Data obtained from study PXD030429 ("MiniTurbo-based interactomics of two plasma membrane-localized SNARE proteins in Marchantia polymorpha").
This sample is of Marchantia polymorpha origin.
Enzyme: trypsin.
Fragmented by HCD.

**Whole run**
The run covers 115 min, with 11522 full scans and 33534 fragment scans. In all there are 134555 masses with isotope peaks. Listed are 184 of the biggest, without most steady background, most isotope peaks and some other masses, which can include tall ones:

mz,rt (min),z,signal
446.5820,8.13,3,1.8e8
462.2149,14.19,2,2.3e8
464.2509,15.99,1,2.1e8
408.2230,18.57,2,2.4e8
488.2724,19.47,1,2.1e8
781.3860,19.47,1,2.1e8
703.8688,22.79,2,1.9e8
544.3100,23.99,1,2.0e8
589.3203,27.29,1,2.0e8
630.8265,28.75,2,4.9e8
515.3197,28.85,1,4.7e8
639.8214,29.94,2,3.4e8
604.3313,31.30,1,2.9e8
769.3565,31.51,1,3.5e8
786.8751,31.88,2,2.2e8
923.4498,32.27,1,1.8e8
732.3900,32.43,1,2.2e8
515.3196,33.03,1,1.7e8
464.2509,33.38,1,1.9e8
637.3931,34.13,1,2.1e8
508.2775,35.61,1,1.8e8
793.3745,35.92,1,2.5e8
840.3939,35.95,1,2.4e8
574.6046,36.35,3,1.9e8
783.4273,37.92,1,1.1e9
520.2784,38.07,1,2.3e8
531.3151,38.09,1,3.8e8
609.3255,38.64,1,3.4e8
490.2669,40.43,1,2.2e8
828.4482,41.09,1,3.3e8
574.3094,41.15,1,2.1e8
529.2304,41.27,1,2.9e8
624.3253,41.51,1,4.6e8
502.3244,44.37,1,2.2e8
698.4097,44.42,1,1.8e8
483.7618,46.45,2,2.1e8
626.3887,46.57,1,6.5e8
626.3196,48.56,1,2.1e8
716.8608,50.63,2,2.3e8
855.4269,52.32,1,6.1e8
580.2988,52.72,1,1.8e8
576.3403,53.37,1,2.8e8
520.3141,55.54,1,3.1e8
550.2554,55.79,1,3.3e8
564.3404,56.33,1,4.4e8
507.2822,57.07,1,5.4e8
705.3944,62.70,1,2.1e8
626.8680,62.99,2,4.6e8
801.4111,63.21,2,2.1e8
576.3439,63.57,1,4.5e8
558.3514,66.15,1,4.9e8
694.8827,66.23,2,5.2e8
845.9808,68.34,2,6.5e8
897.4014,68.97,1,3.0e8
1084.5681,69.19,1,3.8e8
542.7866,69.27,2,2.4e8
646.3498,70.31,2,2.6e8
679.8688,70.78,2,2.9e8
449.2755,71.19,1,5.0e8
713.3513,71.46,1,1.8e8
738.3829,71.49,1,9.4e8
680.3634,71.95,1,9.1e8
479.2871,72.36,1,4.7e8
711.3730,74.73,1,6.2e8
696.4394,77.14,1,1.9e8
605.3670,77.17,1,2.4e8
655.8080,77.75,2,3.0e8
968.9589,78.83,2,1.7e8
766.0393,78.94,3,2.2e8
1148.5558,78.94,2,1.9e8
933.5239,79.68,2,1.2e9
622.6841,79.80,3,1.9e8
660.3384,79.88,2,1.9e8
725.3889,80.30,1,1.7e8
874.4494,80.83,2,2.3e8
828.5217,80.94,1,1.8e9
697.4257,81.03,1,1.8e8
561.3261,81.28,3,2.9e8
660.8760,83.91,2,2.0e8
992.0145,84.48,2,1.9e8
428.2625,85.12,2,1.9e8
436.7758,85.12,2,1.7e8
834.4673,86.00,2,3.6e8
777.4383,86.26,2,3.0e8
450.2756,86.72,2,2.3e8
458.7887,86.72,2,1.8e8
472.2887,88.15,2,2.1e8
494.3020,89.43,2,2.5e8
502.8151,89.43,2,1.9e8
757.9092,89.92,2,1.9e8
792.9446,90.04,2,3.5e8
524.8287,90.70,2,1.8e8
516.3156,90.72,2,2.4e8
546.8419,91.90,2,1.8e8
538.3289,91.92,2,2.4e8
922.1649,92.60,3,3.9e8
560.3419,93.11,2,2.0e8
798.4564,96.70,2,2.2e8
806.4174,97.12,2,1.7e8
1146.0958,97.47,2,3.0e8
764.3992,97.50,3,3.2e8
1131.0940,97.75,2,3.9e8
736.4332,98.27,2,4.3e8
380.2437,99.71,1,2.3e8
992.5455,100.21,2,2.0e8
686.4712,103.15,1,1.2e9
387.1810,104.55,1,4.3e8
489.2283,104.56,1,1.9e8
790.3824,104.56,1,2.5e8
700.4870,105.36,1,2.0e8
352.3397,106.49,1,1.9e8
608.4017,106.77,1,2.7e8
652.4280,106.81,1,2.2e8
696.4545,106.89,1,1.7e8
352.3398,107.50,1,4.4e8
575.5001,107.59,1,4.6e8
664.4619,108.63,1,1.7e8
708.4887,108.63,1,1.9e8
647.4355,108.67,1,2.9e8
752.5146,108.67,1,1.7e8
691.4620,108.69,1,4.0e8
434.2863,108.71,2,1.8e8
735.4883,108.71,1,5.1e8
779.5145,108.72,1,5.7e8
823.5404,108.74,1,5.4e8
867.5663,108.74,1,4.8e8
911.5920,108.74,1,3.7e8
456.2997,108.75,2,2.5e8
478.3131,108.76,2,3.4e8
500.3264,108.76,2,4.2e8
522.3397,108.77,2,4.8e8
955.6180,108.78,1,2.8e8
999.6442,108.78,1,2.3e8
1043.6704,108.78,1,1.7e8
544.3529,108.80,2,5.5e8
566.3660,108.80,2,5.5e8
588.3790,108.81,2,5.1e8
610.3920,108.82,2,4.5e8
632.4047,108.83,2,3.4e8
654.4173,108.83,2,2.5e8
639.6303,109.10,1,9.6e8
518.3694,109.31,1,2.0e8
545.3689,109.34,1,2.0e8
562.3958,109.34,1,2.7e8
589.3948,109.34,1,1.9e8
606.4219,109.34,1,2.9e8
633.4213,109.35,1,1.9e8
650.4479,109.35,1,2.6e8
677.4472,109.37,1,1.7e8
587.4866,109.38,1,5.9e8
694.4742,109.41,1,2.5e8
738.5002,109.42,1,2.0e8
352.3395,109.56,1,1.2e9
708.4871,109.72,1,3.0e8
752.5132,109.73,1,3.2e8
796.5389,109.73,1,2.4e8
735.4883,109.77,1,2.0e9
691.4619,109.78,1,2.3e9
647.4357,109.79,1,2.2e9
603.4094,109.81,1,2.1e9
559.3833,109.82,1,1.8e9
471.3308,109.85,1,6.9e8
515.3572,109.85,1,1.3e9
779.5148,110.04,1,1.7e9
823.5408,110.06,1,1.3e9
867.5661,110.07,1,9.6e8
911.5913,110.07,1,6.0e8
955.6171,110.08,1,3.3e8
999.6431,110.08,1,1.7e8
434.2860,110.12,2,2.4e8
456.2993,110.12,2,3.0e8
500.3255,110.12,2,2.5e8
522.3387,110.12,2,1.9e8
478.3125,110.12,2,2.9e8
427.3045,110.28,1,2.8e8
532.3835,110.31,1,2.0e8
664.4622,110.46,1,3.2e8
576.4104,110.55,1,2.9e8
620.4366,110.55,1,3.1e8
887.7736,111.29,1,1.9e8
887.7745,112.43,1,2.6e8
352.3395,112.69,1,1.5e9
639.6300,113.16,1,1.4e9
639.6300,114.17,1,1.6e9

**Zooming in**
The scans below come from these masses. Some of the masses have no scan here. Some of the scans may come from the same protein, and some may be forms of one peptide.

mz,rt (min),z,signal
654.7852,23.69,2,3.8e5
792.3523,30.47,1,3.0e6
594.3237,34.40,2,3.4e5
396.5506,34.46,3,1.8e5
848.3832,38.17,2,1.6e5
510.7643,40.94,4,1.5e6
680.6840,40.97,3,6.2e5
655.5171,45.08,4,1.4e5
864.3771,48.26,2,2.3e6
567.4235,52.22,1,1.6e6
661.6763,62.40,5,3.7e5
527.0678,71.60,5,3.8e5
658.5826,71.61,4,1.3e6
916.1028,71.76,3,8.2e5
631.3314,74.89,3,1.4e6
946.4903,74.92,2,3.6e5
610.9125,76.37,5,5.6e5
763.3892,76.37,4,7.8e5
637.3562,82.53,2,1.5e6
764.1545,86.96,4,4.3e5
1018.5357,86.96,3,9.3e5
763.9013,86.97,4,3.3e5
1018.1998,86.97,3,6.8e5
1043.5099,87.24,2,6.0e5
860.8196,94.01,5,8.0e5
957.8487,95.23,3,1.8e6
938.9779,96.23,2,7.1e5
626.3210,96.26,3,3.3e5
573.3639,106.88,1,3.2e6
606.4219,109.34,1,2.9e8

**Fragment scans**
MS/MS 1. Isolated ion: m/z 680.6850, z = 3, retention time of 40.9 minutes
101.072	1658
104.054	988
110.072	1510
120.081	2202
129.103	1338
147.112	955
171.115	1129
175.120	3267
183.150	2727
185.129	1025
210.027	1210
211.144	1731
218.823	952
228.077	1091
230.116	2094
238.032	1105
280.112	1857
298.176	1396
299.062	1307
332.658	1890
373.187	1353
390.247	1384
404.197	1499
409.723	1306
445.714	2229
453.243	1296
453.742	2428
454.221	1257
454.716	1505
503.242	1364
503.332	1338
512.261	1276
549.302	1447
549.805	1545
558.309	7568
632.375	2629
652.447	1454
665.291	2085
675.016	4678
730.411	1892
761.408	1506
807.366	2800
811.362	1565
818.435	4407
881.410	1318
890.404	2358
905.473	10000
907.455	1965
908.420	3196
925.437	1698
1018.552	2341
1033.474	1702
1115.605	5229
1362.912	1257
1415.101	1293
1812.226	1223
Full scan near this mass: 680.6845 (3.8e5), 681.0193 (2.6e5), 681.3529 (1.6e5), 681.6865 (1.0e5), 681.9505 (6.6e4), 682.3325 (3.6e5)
Candidates, best first: {"QETSHVAATPLSGEEISKR": "firm"}
Assigned peaks: 175.12 -> y1; 390.25 -> y3; 503.33 -> y4; 632.38 -> y5; 761.41 -> y6; 818.44 -> y7; 409.72 -> y7^2; 905.47 -> y8; 453.24 -> y8^2; 1018.55 -> y9; 1115.61 -> y10; 558.31 -> y10^2; 925.44 -> b9; 549.30 -> y10-18^2; 665.29 -> b6-17; 332.66 -> b6-18^2; 807.37 -> b8-17; 908.42 -> b9-17; 454.22 -> b9-18^2; 454.72 -> b9-17^2; 503.24 -> b10-17^2; 101.07 -> a1; 230.12 -> a2; 675.02 -> prec-17^3; 171.12 -> internal-VA; 183.15 -> internal-PL-28; 211.14 -> internal-PL; 298.18 -> internal-PLS; 110.07 -> H immonium; 549.81 -> y10-18^2 iso1

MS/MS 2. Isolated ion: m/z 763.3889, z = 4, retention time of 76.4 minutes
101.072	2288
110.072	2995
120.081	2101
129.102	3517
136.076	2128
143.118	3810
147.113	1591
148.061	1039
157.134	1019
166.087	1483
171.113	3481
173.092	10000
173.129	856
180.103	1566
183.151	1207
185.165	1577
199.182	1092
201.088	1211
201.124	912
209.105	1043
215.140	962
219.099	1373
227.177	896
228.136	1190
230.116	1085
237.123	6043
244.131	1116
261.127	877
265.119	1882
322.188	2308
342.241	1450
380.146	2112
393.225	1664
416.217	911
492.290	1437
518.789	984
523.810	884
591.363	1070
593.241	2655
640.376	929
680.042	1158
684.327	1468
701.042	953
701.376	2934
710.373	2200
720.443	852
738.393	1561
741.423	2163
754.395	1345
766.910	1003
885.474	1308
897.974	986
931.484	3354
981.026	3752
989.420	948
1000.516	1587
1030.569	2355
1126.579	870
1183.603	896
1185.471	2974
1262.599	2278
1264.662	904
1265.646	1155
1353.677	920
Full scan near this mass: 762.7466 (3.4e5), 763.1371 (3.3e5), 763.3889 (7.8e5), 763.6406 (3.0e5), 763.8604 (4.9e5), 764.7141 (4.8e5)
Candidates, best first: {"VASSNADDTQVVTDIIHVNSNLDHEKVK at M+2": "good"}
Assigned peaks: 147.11 -> y1; 640.38 -> y5; 1183.60 -> y10; 710.37 -> y12^2; 766.91 -> y13^2; 931.48 -> y16^2; 981.03 -> y17^2; 1030.57 -> y18^2; 171.11 -> b2; 989.42 -> b10; 129.10 -> y1-18; 1264.66 -> y11-18; 1265.65 -> y11-17; 143.12 -> a2; 101.07 -> Q immonium; 110.07 -> H immonium

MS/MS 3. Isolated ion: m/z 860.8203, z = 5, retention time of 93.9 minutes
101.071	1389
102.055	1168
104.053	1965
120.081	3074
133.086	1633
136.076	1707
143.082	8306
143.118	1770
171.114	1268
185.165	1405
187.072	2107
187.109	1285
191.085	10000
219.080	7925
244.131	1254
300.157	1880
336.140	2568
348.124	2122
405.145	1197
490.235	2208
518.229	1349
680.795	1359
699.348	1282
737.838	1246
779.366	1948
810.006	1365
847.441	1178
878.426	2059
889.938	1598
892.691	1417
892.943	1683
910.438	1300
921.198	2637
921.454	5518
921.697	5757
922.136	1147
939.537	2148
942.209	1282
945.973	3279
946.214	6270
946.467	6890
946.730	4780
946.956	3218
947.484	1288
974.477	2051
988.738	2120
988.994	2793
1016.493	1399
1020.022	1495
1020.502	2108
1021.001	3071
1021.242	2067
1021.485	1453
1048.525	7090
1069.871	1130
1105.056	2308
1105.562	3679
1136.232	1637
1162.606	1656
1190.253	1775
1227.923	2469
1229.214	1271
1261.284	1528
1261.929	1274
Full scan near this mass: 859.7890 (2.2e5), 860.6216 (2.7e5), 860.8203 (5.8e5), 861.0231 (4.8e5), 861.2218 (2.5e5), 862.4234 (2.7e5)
Candidates, best first: {"SMEGLVDC(+57.02)SNSLRPDSEVLLGFISHLEEHKEVEAGNTAK at M+2": "fair", "SMEGLVDC(+57.02)SN(+0.98)SLRPDSEVLLGFISHLEEHKEVEAGNTAK at M+1": "speculative"}
The 1 Da shift has two readings: isotope or deamidation.
Assigned peaks, assuming the first: 889.94 -> y16^2; 946.47 -> y17^2; 1020.02 -> y18^2; 1048.53 -> y19^2; 699.35 -> y19^3; 1105.06 -> y20^2; 1136.23 -> y31^3; 1227.92 -> y33^3; 219.08 -> b2; 348.12 -> b3; 405.15 -> b4; 518.23 -> b5; 191.09 -> a2; 490.24 -> a5; 300.16 -> internal-EGL; 102.06 -> E immonium; 104.05 -> M immonium; 120.08 -> F immonium; 1105.56 -> y20^2 iso1

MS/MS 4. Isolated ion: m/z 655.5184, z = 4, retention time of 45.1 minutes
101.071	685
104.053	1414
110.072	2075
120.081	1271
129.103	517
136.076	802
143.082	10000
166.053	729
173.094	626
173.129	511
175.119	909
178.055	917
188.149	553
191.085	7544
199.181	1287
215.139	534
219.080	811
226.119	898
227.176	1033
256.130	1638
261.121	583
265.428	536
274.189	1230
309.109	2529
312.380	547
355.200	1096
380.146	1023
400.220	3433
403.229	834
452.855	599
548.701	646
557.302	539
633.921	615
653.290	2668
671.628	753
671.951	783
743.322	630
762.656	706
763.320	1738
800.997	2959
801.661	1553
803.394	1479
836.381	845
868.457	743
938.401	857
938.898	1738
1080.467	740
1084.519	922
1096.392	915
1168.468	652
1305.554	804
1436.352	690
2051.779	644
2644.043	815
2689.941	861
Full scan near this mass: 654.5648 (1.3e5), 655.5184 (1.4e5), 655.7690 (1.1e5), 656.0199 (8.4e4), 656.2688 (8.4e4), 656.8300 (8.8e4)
Candidates, best first: {"SMDGSEHGDGGFHPQEDSSMQEVR": "good"}
Assigned peaks: 175.12 -> y1; 274.19 -> y2; 403.23 -> y3; 1080.47 -> y9; 653.29 -> y11^2; 938.40 -> y17^2; 671.63 -> y18^3; 762.66 -> y21^3; 801.00 -> y22^3; 219.08 -> b2; 191.09 -> a2; 101.07 -> Q immonium; 104.05 -> M immonium; 110.07 -> H immonium; 120.08 -> F immonium; 938.90 -> y17^2 iso1

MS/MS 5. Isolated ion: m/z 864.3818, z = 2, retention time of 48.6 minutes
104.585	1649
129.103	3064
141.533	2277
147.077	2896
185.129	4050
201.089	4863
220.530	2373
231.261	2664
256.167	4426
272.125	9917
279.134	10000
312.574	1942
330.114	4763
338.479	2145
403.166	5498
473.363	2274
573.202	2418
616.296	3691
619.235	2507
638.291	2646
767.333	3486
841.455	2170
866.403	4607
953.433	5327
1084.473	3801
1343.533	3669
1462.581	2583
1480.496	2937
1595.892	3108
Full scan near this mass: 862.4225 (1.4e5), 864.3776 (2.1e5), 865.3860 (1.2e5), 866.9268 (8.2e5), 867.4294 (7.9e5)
Candidates, best first: {"LAAEGSDMSVESTGSMR": "firm"}
Assigned peaks: 638.29 -> y6; 767.33 -> y7; 866.40 -> y8; 953.43 -> y9; 1084.47 -> y10; 185.13 -> b2; 256.17 -> b3; 272.13 -> internal-AAE

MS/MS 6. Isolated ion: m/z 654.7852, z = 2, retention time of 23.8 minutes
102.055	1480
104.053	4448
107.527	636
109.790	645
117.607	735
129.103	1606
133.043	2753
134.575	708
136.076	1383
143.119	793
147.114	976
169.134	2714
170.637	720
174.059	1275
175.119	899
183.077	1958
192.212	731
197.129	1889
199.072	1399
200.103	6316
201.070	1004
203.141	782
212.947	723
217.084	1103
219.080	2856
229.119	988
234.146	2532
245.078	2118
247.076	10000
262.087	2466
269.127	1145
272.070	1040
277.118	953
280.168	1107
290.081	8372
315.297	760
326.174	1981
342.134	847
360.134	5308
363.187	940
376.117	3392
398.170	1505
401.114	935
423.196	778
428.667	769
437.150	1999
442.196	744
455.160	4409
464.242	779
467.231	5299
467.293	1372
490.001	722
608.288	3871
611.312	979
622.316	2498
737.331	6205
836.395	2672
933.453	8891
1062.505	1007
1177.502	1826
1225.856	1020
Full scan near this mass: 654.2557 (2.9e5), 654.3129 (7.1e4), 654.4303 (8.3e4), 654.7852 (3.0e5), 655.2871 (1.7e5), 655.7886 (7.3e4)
Candidates, best first: {"MDEPVEGSTESK": "firm"}
Assigned peaks: 147.11 -> y1; 234.15 -> y2; 363.19 -> y3; 464.24 -> y4; 608.29 -> y6; 737.33 -> y7; 836.40 -> y8; 933.45 -> y9; 467.23 -> y9^2; 1062.51 -> y10; 247.08 -> b2; 376.12 -> b3; 129.10 -> y1-18; 455.16 -> b4-18; 219.08 -> a2; 169.13 -> internal-PV-28; 197.13 -> internal-PV; 199.07 -> internal-ES-18; 217.08 -> internal-ES; 229.12 -> internal-VE; 245.08 -> internal-DE; 326.17 -> internal-EPV; 102.06 -> E immonium; 104.05 -> M immonium

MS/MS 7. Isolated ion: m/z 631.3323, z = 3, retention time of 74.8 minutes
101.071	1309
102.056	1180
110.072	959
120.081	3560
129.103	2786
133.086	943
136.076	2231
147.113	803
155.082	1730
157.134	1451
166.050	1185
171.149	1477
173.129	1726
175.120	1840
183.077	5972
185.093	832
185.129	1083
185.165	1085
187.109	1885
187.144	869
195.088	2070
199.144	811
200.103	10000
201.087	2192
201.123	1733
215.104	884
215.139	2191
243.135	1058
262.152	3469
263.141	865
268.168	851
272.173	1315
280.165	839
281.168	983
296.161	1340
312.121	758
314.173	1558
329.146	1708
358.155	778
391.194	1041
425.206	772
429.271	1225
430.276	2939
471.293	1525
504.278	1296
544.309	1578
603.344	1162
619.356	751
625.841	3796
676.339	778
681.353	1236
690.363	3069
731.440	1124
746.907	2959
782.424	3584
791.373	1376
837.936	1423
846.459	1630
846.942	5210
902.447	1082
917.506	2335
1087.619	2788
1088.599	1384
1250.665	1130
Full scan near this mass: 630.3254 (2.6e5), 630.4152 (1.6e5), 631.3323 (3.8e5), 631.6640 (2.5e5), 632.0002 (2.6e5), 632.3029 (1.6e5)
Candidates, best first: {"AQEAIEYGLADKVIESR": "firm"}
Assigned peaks: 175.12 -> y1; 262.15 -> y2; 391.19 -> y3; 504.28 -> y4; 603.34 -> y5; 731.44 -> y6; 917.51 -> y8; 1087.62 -> y10; 544.31 -> y10^2; 1250.67 -> y11; 625.84 -> y11^2; 690.36 -> y12^2; 746.91 -> y13^2; 782.42 -> y14^2; 846.94 -> y15^2; 200.10 -> b2; 329.15 -> b3; 681.35 -> y12-18^2; 837.94 -> y15-18^2; 183.08 -> b2-17; 312.12 -> b3-17; 157.13 -> internal-AI-28; 185.13 -> internal-AI; 201.09 -> internal-EA; 215.14 -> internal-IE-28; 243.14 -> internal-IE; 296.16 -> internal-EAI-18; 314.17 -> internal-EAI; 101.07 -> Q immonium; 102.06 -> E immonium; 136.08 -> Y immonium

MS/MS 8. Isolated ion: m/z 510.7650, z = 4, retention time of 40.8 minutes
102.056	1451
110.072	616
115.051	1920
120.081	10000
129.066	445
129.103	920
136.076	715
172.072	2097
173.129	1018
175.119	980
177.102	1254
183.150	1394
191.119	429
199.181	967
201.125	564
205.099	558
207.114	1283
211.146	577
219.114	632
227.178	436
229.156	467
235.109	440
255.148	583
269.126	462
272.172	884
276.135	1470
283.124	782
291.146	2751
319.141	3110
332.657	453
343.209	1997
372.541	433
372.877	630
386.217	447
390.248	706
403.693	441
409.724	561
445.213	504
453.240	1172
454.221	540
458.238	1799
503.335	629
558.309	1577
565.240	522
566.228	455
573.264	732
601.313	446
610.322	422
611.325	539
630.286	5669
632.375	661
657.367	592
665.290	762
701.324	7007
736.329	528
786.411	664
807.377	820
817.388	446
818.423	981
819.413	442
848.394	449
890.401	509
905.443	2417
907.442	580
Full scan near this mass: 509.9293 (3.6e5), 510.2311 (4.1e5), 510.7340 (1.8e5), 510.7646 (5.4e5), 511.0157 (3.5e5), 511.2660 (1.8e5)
Same neutral mass as scan 1, in a different charge state and at about the same time. Recurring here: scan 1's y1, y3, y4, y5, y7^2, y8^2 and y10^2.
Candidates, best first: {"QETSHVAATPLSGEEISKR": "good"}
Assigned peaks: 175.12 -> y1; 390.25 -> y3; 503.34 -> y4; 632.38 -> y5; 409.72 -> y7^2; 453.24 -> y8^2; 558.31 -> y10^2; 372.54 -> y10^3; 565.24 -> b5-18; 566.23 -> b5-17; 283.12 -> b5-18^2; 665.29 -> b6-17; 332.66 -> b6-18^2; 736.33 -> b7-17; 403.69 -> b8-18^2; 454.22 -> b9-18^2; 817.39 -> b16-17^2; 102.06 -> E immonium; 110.07 -> H immonium

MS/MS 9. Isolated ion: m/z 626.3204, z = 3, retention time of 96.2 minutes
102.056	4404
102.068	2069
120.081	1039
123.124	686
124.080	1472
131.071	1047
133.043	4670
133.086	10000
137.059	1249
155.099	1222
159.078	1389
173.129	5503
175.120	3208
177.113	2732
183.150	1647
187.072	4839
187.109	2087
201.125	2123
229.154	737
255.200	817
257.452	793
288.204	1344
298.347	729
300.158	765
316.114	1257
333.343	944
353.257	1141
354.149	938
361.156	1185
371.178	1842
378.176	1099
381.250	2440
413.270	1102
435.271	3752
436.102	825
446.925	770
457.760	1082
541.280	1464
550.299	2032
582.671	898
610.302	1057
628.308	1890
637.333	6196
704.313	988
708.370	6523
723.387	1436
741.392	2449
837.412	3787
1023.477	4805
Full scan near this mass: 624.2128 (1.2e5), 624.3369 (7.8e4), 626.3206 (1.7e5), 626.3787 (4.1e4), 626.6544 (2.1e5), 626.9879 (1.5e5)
Candidates, best first: {"SIC(+57.02)PIGLLGEEASDFIR": "firm"}
Assigned peaks: 175.12 -> y1; 288.20 -> y2; 435.27 -> y3; 550.30 -> y4; 637.33 -> y5; 708.37 -> y6; 837.41 -> y7; 1023.48 -> y9; 201.13 -> b2; 361.16 -> b3; 628.31 -> b6; 741.39 -> b7; 610.30 -> b6-18; 723.39 -> b7-18; 173.13 -> a2; 159.08 -> internal-AS; 187.07 -> internal-GE; 300.16 -> internal-LGE; 316.11 -> internal-GEE; 371.18 -> internal-IC(+57.02)P; 381.25 -> internal-PIGL; 102.06 -> E immonium; 120.08 -> F immonium; 133.04 -> C(cam) immonium

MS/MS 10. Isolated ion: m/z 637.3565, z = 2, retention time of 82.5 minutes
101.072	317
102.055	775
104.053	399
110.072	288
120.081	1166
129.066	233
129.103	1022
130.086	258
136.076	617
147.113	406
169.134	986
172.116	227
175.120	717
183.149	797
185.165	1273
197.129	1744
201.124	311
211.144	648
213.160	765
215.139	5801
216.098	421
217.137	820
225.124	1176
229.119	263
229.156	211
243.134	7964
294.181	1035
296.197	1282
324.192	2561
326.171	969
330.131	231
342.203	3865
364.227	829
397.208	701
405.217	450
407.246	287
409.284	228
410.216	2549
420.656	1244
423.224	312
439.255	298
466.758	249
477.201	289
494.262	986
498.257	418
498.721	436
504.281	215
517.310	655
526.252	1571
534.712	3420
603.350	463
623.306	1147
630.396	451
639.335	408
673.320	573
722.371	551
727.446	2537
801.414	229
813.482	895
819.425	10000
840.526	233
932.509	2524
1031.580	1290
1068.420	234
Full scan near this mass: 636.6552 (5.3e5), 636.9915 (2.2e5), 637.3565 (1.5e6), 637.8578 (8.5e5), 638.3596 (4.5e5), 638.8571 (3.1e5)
Candidates, best first: {"ELVLPVEAEFK": "firm"}
Assigned peaks: 147.11 -> y1; 294.18 -> y2; 423.22 -> y3; 494.26 -> y4; 623.31 -> y5; 722.37 -> y6; 819.43 -> y7; 410.22 -> y7^2; 932.51 -> y8; 466.76 -> y8^2; 1031.58 -> y9; 243.13 -> b2; 342.20 -> b3; 129.10 -> y1-18; 130.09 -> y1-17; 405.22 -> y3-18; 801.41 -> y7-18; 225.12 -> b2-18; 324.19 -> b3-18; 102.06 -> a1; 215.14 -> a2; 169.13 -> internal-PV-28; 183.15 -> internal-LP-28; 185.17 -> internal-LV-28; 197.13 -> internal-PV; 201.12 -> internal-VE-28; 211.14 -> internal-LP; 213.16 -> internal-LV; 229.12 -> internal-VE; 326.17 -> internal-PVE; 330.13 -> internal-EAE; 397.21 -> internal-PVEA; 409.28 -> internal-VLPV; 439.26 -> internal-LPVE; 477.20 -> internal-EAEF; 526.25 -> internal-PVEAE; 673.32 -> internal-PVEAEF; 120.08 -> F immonium

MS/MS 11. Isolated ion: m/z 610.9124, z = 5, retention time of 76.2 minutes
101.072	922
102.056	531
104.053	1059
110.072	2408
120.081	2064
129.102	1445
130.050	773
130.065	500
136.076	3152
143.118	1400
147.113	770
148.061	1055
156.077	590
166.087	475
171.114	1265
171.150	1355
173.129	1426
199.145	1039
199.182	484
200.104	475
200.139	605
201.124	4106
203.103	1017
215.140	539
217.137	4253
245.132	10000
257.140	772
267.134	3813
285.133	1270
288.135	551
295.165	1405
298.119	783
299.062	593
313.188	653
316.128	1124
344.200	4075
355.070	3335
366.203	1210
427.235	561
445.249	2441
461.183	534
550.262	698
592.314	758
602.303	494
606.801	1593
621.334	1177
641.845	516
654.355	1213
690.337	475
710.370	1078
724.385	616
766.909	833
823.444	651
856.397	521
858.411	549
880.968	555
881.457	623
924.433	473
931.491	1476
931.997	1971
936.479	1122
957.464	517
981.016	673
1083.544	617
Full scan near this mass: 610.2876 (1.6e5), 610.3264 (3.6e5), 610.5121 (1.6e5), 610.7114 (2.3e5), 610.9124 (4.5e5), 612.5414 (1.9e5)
Candidates, best first: {"VASSNADDTQVVTDIIHVNSNLDHEKVK at M+2": "good"}
Assigned peaks: 147.11 -> y1; 592.31 -> y10^2; 641.85 -> y11^2; 710.37 -> y12^2; 766.91 -> y13^2; 823.44 -> y14^2; 880.97 -> y15^2; 931.49 -> y16^2; 621.33 -> y16^3; 981.02 -> y17^2; 654.36 -> y17^3; 171.11 -> b2; 129.10 -> y1-18; 143.12 -> a2; 101.07 -> Q immonium; 102.06 -> E immonium; 110.07 -> H immonium; 932.00 -> y16^2 iso1

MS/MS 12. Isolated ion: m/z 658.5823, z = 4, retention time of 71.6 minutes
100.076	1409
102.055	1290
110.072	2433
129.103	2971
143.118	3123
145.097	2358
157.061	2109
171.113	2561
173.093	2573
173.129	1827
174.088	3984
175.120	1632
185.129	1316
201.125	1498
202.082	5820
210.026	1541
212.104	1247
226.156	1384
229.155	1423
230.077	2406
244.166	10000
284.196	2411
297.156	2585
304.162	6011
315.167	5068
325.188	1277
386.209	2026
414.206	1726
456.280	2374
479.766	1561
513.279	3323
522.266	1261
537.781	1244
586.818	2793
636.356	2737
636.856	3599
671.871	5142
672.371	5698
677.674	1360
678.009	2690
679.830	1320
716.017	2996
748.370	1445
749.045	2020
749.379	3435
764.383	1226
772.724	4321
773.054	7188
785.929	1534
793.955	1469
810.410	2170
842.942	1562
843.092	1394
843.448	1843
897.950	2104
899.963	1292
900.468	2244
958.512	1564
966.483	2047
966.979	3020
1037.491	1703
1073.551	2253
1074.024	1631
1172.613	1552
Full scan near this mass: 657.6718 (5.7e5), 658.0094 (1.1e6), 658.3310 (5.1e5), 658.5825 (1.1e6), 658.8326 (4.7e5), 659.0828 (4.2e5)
Candidates, best first: {"NSLAVDVHAVEHGDVEEGLKSAEPK at M+1": "good"}
Assigned peaks: 244.17 -> y2; 958.51 -> y9; 479.77 -> y9^2; 679.83 -> y13^2; 748.37 -> y14^2; 897.95 -> y17^2; 966.48 -> y18^2; 677.67 -> y19^3; 716.02 -> y20^3; 749.05 -> y21^3; 772.72 -> y22^3; 810.41 -> y23^3; 202.08 -> b2; 315.17 -> b3; 386.21 -> b4; 129.10 -> y1-18; 226.16 -> y2-18; 297.16 -> b3-18; 174.09 -> a2; 284.20 -> internal-LAV; 102.06 -> E immonium; 110.07 -> H immonium; 678.01 -> y19^3 iso1; 749.38 -> y21^3 iso1; 773.05 -> y22^3 iso1; 966.98 -> y18^2 iso1

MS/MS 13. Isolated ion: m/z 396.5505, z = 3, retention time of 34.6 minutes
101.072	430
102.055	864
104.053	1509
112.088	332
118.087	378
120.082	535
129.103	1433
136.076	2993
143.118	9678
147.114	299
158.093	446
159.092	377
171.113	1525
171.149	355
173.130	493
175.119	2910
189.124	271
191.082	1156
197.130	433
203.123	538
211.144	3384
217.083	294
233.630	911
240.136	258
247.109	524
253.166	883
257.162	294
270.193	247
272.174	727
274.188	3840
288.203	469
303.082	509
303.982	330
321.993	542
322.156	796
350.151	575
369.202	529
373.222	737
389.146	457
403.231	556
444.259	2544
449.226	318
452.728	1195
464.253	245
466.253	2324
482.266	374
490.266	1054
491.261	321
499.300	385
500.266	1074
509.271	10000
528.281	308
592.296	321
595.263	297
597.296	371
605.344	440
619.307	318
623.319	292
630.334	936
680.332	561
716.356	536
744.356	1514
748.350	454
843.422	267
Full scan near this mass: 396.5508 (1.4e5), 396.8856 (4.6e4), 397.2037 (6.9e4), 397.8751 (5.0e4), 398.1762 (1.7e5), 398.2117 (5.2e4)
Candidates, best first: {"GLLREESEVR": "firm"}
Assigned peaks: 175.12 -> y1; 274.19 -> y2; 403.23 -> y3; 490.27 -> y4; 619.31 -> y5; 748.35 -> y6; 452.73 -> y7^2; 509.27 -> y8^2; 171.11 -> b2; 158.09 -> y1-17; 257.16 -> y2-17; 500.27 -> y8-18^2; 143.12 -> a2; 217.08 -> internal-ES; 270.19 -> internal-LR; 528.28 -> internal-LREE; 102.06 -> E immonium; 112.09 -> R-17 immonium

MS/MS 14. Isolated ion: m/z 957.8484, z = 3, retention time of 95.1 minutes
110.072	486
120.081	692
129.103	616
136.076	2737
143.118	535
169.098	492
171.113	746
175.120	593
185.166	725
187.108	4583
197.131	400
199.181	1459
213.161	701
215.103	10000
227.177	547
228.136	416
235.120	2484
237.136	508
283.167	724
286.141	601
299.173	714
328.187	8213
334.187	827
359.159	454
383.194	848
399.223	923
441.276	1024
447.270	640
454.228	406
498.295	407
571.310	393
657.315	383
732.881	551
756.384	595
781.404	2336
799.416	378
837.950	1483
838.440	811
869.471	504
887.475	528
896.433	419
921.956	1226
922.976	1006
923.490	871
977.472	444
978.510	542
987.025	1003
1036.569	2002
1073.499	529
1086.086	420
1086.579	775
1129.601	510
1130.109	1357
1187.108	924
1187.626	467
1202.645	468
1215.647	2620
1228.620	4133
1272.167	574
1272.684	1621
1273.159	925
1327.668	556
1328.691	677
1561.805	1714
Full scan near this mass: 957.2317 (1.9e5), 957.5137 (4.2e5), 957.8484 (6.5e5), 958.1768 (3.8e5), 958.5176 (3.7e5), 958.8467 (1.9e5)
Candidates, best first: {"DVLLGDSVVQAVLPHVPITQEEINER at M+1": "firm"}
Assigned peaks: 175.12 -> y1; 1228.62 -> y10; 1327.67 -> y11; 732.88 -> y12^2; 1561.81 -> y13; 781.40 -> y13^2; 837.95 -> y14^2; 887.48 -> y15^2; 987.03 -> y17^2; 1036.57 -> y18^2; 1086.09 -> y19^2; 1129.60 -> y20^2; 1187.11 -> y21^2; 1215.65 -> y22^2; 1272.17 -> y23^2; 215.10 -> b2; 328.19 -> b3; 441.28 -> b4; 498.30 -> b5; 799.42 -> b8; 978.51 -> y17-17^2; 187.11 -> a2; 143.12 -> internal-LG-28; 171.11 -> internal-LG; 185.17 -> internal-VL-28; 197.13 -> internal-VP; 199.18 -> internal-LL-28; 213.16 -> internal-VL; 227.18 -> internal-LL; 228.14 -> internal-VQ; 235.12 -> internal-PH; 237.14 -> internal-HV; 286.14 -> internal-LGD; 299.17 -> internal-VQA; 334.19 -> internal-PHV; 359.16 -> internal-TQE; 399.22 -> internal-LLGD; 447.27 -> internal-VLPH; 110.07 -> H immonium; 1086.58 -> y19^2 iso1; 1130.11 -> y20^2 iso1

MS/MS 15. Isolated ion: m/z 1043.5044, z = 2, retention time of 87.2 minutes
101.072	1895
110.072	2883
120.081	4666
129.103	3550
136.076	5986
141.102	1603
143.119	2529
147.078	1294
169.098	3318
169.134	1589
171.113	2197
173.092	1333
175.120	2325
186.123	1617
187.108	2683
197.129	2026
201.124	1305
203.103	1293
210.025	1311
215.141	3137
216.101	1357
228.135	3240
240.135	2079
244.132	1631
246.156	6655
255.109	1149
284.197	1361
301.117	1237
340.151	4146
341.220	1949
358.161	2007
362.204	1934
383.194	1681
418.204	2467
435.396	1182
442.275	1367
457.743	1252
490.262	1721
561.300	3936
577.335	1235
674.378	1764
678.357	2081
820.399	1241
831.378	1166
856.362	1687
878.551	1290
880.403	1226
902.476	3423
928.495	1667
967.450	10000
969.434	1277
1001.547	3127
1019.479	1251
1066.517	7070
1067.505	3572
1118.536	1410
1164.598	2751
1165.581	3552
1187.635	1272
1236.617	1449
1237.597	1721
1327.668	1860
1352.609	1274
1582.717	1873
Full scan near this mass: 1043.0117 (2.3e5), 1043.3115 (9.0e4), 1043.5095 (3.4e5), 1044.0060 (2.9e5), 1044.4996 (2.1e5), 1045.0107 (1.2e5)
Candidates, best first: {"ELDANTDYYVDLLAQGTGK": "good"}
Assigned peaks: 362.20 -> y4; 490.26 -> y5; 561.30 -> y6; 674.38 -> y7; 902.48 -> y9; 1001.55 -> y10; 1327.67 -> y12; 358.16 -> b3; 129.10 -> y1-18; 186.12 -> y2-18; 187.11 -> y2-17; 820.40 -> y15-18^2; 340.15 -> b3-18; 215.14 -> a2; 101.07 -> Q immonium; 136.08 -> Y immonium
Probable co-eluting peptide: GILGYTEDAVVSSDFIGDAR, charge 2, m/z 1043.01; its peaks: 171.11 -> b2; 175.12 -> y1; 246.16 -> y2; 284.20 -> b3; 341.22 -> b4; 418.20 -> y4; 678.36 -> y6; 967.45 -> y9; 1066.52 -> y10; 1165.58 -> y11; 1236.62 -> y12

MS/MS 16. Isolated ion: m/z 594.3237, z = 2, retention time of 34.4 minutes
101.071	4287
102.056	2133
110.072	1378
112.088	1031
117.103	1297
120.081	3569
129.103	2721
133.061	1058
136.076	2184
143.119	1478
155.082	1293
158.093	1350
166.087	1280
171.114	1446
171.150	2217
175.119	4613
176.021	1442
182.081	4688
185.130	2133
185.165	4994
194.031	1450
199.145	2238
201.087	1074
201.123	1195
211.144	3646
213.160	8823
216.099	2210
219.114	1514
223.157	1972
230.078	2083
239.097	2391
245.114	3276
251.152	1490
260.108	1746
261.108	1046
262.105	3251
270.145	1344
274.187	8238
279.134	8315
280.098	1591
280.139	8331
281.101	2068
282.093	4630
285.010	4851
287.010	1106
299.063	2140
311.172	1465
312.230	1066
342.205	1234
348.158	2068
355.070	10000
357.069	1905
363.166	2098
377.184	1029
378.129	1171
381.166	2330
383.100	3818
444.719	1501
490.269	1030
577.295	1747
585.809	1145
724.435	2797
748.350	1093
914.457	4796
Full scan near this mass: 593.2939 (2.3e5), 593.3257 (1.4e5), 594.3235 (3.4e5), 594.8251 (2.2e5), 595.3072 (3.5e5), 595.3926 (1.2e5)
The same neutral mass as scan 13, at another charge and at about the same time. Shared peaks include that scan's b2, y1, y2, y4 and y6.
Candidates, best first: {"GLLREESEVR": "good"}
Assigned peaks: 175.12 -> y1; 274.19 -> y2; 490.27 -> y4; 748.35 -> y6; 171.11 -> b2; 914.46 -> b8; 158.09 -> y1-17; 143.12 -> a2; 585.81 -> prec-17^2; 102.06 -> E immonium; 112.09 -> R-17 immonium

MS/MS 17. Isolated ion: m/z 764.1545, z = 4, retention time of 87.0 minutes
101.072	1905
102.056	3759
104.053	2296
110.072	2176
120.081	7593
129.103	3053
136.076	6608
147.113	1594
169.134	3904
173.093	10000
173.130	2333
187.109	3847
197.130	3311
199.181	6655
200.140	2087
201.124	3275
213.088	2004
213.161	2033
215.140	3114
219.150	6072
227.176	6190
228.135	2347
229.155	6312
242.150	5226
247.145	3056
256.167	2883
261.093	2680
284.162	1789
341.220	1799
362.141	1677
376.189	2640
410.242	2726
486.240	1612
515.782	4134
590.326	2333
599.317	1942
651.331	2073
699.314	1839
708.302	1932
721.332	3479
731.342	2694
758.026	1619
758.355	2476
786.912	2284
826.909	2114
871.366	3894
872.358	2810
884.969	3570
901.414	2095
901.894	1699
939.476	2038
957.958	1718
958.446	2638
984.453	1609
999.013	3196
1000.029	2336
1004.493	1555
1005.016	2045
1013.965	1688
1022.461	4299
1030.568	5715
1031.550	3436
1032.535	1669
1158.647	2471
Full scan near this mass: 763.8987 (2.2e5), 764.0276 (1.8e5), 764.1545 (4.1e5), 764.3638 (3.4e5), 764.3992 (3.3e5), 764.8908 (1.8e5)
Candidates, best first: {"AAVVSVEAVTEPMPVSLAGDVPDVTDKVTR at M+1": "tentative"}
Assigned peaks: 1030.57 -> y9; 515.78 -> y9^2; 651.33 -> y12^2; 786.91 -> y15^2; 884.97 -> y17^2; 590.33 -> y17^3; 999.01 -> y19^2; 242.15 -> b3; 341.22 -> b4; 410.24 -> b5-18; 102.06 -> E immonium; 104.05 -> M immonium

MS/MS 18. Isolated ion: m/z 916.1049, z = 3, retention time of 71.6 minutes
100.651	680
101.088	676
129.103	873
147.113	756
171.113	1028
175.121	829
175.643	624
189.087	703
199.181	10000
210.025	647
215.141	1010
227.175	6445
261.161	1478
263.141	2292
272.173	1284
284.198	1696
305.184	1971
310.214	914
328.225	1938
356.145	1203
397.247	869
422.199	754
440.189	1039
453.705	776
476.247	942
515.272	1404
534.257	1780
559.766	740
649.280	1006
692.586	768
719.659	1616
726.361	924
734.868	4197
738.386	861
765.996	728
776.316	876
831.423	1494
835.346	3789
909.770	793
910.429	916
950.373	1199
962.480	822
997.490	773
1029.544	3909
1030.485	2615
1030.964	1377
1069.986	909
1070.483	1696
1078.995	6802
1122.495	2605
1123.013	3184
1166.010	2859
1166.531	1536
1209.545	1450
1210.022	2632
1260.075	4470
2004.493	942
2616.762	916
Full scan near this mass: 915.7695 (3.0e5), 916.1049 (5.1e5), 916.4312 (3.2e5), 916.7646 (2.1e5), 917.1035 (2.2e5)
Candidates, best first: {"ILTSSSPPGLRPDTEMLDGEDNDASK at M+1": "good"}
Assigned peaks: 147.11 -> y1; 305.18 -> y3; 534.26 -> y5; 649.28 -> y6; 835.35 -> y8; 950.37 -> y9; 1079.00 -> y20^2; 1122.50 -> y21^2; 1166.01 -> y22^2; 1209.55 -> y23^2; 1260.08 -> y24^2; 227.18 -> b2; 328.23 -> b3; 129.10 -> y1-18; 1069.99 -> y20-18^2; 1070.48 -> y20-17^2; 310.21 -> b3-18; 397.25 -> b4-18; 199.18 -> a2; 909.77 -> prec-18^3; 171.11 -> internal-GL; 189.09 -> internal-TS; 215.14 -> internal-LT

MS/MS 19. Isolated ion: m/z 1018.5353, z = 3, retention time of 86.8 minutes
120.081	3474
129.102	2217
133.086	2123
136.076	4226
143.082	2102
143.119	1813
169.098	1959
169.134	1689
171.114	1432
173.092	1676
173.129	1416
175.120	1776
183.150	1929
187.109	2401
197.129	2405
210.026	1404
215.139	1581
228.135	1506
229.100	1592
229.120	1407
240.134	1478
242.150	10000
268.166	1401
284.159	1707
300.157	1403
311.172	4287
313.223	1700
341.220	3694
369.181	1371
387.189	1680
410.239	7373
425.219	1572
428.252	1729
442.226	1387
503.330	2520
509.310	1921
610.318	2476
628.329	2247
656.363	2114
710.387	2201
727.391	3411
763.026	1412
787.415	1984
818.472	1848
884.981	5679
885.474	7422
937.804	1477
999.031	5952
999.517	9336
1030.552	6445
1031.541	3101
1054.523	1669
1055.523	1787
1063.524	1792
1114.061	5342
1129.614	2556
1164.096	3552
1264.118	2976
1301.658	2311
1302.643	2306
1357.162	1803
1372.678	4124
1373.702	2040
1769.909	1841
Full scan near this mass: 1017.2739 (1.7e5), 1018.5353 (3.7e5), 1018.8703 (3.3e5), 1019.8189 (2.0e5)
Candidates, best first: {"AAVVSVEAVTEPMPVSLAGDVPDVTDKVTR at M+1": "firm"}
Assigned peaks: 175.12 -> y1; 503.33 -> y4; 818.47 -> y7; 1030.55 -> y9; 1129.61 -> y10; 1301.66 -> y12; 884.98 -> y17^2; 999.03 -> y19^2; 1063.52 -> y20^2; 1114.06 -> y21^2; 143.08 -> b2; 242.15 -> b3; 341.22 -> b4; 428.25 -> b5; 656.36 -> b7; 727.39 -> b8; 1054.52 -> y20-18^2; 410.24 -> b5-18; 509.31 -> b6-18; 313.22 -> a4; 284.16 -> internal-PVS; 300.16 -> internal-VEA; 387.19 -> internal-SVEA; 425.22 -> internal-PMPV

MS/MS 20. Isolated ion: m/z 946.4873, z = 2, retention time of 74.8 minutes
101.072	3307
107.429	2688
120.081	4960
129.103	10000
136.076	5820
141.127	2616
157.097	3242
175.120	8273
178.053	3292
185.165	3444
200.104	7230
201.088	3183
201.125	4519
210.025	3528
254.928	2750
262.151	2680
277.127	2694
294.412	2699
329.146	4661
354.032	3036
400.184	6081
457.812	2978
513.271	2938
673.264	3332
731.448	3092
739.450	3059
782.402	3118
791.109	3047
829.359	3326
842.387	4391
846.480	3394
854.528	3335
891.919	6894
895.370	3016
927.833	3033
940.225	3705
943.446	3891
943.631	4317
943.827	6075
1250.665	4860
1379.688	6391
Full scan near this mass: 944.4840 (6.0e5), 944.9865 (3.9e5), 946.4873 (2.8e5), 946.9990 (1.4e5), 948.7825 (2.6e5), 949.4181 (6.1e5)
The same neutral mass as scan 7, at another charge and at about the same time. Recurring here: that scan's b2, b3, y1, y2, y6 and y11.
Candidates, best first: {"AQEAIEYGLADKVIESR": "good"}
Assigned peaks: 175.12 -> y1; 262.15 -> y2; 731.45 -> y6; 846.48 -> y7; 1250.67 -> y11; 200.10 -> b2; 329.15 -> b3; 400.18 -> b4; 513.27 -> b5; 101.07 -> Q immonium; 136.08 -> Y immonium

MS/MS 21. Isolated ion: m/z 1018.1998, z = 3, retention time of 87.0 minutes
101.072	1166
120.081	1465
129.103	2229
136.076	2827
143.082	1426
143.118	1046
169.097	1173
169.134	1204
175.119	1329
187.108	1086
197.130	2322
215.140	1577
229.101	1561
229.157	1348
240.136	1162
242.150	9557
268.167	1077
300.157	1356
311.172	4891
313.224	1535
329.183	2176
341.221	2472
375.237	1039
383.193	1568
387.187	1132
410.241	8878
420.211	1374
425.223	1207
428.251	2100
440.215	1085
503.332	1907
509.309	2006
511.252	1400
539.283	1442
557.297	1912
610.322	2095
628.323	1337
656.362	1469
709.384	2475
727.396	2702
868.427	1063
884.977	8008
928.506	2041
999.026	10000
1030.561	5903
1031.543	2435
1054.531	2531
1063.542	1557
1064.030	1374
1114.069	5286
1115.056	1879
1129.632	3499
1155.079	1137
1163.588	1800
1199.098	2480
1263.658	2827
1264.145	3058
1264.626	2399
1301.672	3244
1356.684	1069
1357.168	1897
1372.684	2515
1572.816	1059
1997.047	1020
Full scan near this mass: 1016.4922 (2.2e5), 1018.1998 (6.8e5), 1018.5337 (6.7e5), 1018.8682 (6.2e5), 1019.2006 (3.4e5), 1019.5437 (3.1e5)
Candidates, best first: {"AAVVSVEAVTEPMPVSLAGDVPDVTDKVTR": "firm"}
Assigned peaks: 175.12 -> y1; 375.24 -> y3; 503.33 -> y4; 1030.56 -> y9; 1129.63 -> y10; 1301.67 -> y12; 1372.68 -> y13; 1572.82 -> y15; 884.98 -> y17^2; 1997.05 -> y19; 999.03 -> y19^2; 1063.54 -> y20^2; 1114.07 -> y21^2; 1163.59 -> y22^2; 1263.66 -> y24^2; 1356.68 -> y26^2; 143.08 -> b2; 242.15 -> b3; 341.22 -> b4; 428.25 -> b5; 656.36 -> b7; 727.40 -> b8; 1054.53 -> y20-18^2; 1155.08 -> y22-17^2; 410.24 -> b5-18; 509.31 -> b6-18; 709.38 -> b8-18; 313.22 -> a4; 169.10 -> internal-VS-18; 169.13 -> internal-PV-28; 187.11 -> internal-VS; 197.13 -> internal-PV; 229.10 -> internal-PM; 300.16 -> internal-VEA; 329.18 -> internal-SLAG; 387.19 -> internal-SVEA; 425.22 -> internal-PMPV

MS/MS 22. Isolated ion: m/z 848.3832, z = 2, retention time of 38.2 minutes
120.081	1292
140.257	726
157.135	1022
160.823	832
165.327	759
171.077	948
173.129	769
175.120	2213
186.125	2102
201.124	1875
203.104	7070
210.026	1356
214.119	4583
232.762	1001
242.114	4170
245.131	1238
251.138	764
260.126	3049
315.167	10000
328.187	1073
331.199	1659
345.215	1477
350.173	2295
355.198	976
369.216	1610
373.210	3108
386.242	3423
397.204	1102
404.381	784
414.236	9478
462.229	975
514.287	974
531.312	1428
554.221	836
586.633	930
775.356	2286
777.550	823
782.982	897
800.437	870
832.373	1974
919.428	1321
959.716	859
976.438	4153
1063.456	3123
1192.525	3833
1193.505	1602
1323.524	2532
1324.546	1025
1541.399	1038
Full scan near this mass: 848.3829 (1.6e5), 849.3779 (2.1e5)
Candidates, best first: {"STALMESGSGPSETADR": "good"}
Assigned peaks: 175.12 -> y1; 462.23 -> y4; 775.36 -> y7; 832.37 -> y8; 919.43 -> y9; 976.44 -> y10; 1063.46 -> y11; 1192.53 -> y12; 1323.52 -> y13; 260.13 -> b3; 373.21 -> b4; 171.08 -> b2-18; 242.11 -> b3-18; 355.20 -> b4-18; 345.22 -> a4

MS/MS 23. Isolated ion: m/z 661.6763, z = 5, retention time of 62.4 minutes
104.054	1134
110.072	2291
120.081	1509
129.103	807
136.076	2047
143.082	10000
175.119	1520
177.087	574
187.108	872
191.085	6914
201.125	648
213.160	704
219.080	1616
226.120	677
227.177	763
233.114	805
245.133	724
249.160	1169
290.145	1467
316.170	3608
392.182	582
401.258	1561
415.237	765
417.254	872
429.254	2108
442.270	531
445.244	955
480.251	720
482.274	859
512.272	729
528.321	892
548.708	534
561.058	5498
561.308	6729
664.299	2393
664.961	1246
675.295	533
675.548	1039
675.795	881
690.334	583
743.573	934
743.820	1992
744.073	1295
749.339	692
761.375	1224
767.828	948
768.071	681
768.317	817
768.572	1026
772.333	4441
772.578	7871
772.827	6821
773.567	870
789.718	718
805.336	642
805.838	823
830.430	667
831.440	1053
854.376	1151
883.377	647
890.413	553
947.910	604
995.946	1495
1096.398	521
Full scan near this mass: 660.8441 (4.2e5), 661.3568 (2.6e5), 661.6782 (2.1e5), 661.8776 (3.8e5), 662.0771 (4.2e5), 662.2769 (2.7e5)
Relative to scan 4, the neutral mass is about 685.30 Da heavier. The peaks in common include that scan's b2 and y1. Shifted by that mass, divided by the ion's charge: scan 4's y11^2 to 995.95 (y17^2 here).
Candidates, best first: {"SMDGSEHGDGGFHPQEDSSMQEVRDVAEDR": "tentative"}
Assigned peaks: 175.12 -> y1; 290.15 -> y2; 480.25 -> y8^2; 883.38 -> y15^2; 995.95 -> y17^2; 664.30 -> y17^3; 854.38 -> y23^3; 219.08 -> b2; 191.09 -> a2; 104.05 -> M immonium; 110.07 -> H immonium; 120.08 -> F immonium

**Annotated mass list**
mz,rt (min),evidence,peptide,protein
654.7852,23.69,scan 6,MDEPVEGSTESK,Uncharacterized protein (A0AAF6BFM4)
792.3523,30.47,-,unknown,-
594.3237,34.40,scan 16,GLLREESEVR,Uncharacterized protein (A0AAF6BFM4)
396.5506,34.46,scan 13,GLLREESEVR,Uncharacterized protein (A0AAF6BFM4)
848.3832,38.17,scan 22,STALMESGSGPSETADR,Uncharacterized protein (A0AAF6BFM4)
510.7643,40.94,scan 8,QETSHVAATPLSGEEISKR,Uncharacterized protein (A0AAF6BFM4)
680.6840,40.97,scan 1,QETSHVAATPLSGEEISKR,Uncharacterized protein (A0AAF6BFM4)
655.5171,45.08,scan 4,SMDGSEHGDGGFHPQEDSSMQEVR,Uncharacterized protein (A0AAF6BFM4)
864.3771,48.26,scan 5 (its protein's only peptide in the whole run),LAAEGSDMSVESTGSMR,non-specific serine/threonine protein kinase (A0A176VJK3) (rests on one peptide)
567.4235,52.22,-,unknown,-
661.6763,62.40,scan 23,SMDGSEHGDGGFHPQEDSSMQEVRDVAEDR (uncertain),"Uncharacterized protein (A0AAF6BFM4), if the peptide is right"
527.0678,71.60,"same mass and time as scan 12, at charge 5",NSLAVDVHAVEHGDVEEGLKSAEPK at M+1,Uncharacterized protein (A0AAF6BFM4)
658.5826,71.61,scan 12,NSLAVDVHAVEHGDVEEGLKSAEPK at M+1,Uncharacterized protein (A0AAF6BFM4)
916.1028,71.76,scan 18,ILTSSSPPGLRPDTEMLDGEDNDASK at M+1,Uncharacterized protein (A0AAF6BFM4)
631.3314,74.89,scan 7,AQEAIEYGLADKVIESR,ATP-dependent Clp protease proteolytic subunit (A0A176WNJ4)
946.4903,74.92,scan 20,AQEAIEYGLADKVIESR,ATP-dependent Clp protease proteolytic subunit (A0A176WNJ4)
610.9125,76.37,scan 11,VASSNADDTQVVTDIIHVNSNLDHEKVK at M+2,Uncharacterized protein (A0AAF6BFM4)
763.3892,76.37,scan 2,VASSNADDTQVVTDIIHVNSNLDHEKVK at M+2,Uncharacterized protein (A0AAF6BFM4)
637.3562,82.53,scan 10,ELVLPVEAEFK,Uncharacterized protein (A0AAF6BFM4)
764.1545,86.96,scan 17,AAVVSVEAVTEPMPVSLAGDVPDVTDKVTR at M+1 (uncertain),"Uncharacterized protein (A0AAF6BFM4), if the peptide is right"
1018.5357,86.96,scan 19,AAVVSVEAVTEPMPVSLAGDVPDVTDKVTR at M+1,Uncharacterized protein (A0AAF6BFM4)
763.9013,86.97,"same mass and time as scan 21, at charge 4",AAVVSVEAVTEPMPVSLAGDVPDVTDKVTR,Uncharacterized protein (A0AAF6BFM4)
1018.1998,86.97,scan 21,AAVVSVEAVTEPMPVSLAGDVPDVTDKVTR,Uncharacterized protein (A0AAF6BFM4)
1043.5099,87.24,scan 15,ELDANTDYYVDLLAQGTGK,ATP-dependent Clp protease proteolytic subunit (A0A176WNJ4)
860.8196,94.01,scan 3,SMEGLVDC(+57.02)SNSLRPDSEVLLGFISHLEEHKEVEAGNTAK at M+2 (uncertain),Uncharacterized protein (A0AAF6BFM4)
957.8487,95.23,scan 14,DVLLGDSVVQAVLPHVPITQEEINER at M+1,Uncharacterized protein (A0AAF6BFM4)
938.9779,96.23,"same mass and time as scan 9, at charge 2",SIC(+57.02)PIGLLGEEASDFIR,Uncharacterized protein (A0AAF6BFM4)
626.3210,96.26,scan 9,SIC(+57.02)PIGLLGEEASDFIR,Uncharacterized protein (A0AAF6BFM4)
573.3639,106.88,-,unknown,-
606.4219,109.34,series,"probably a PEG-type polymer or detergent, in a series with steps of C2H4O",-

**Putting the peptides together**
- Scans 1, 2, 3, 4, 6, 8, 9, 10, 11, 12, 13, 14, 16, 18, 19, 21 and 22: 13 peptides of Uncharacterized protein (Mp_5g06580, A0AAF6BFM4). These scans cover residues 5370-5397, 5406-5429, 5493-5518, 5580-5618, 5792-5803, 6010-6026, 6188-6222, 6257-6267, 6689-6705 and 6777-6851 of its 7993 residues. Scans 17 and 23 may belong here too.
- Scans 7, 15 and 20: 2 peptides of ATP-dependent Clp protease proteolytic subunit (AXG93_4735s1030, A0A176WNJ4). These scans cover residues 314-332 and 349-365 of its 401 residues.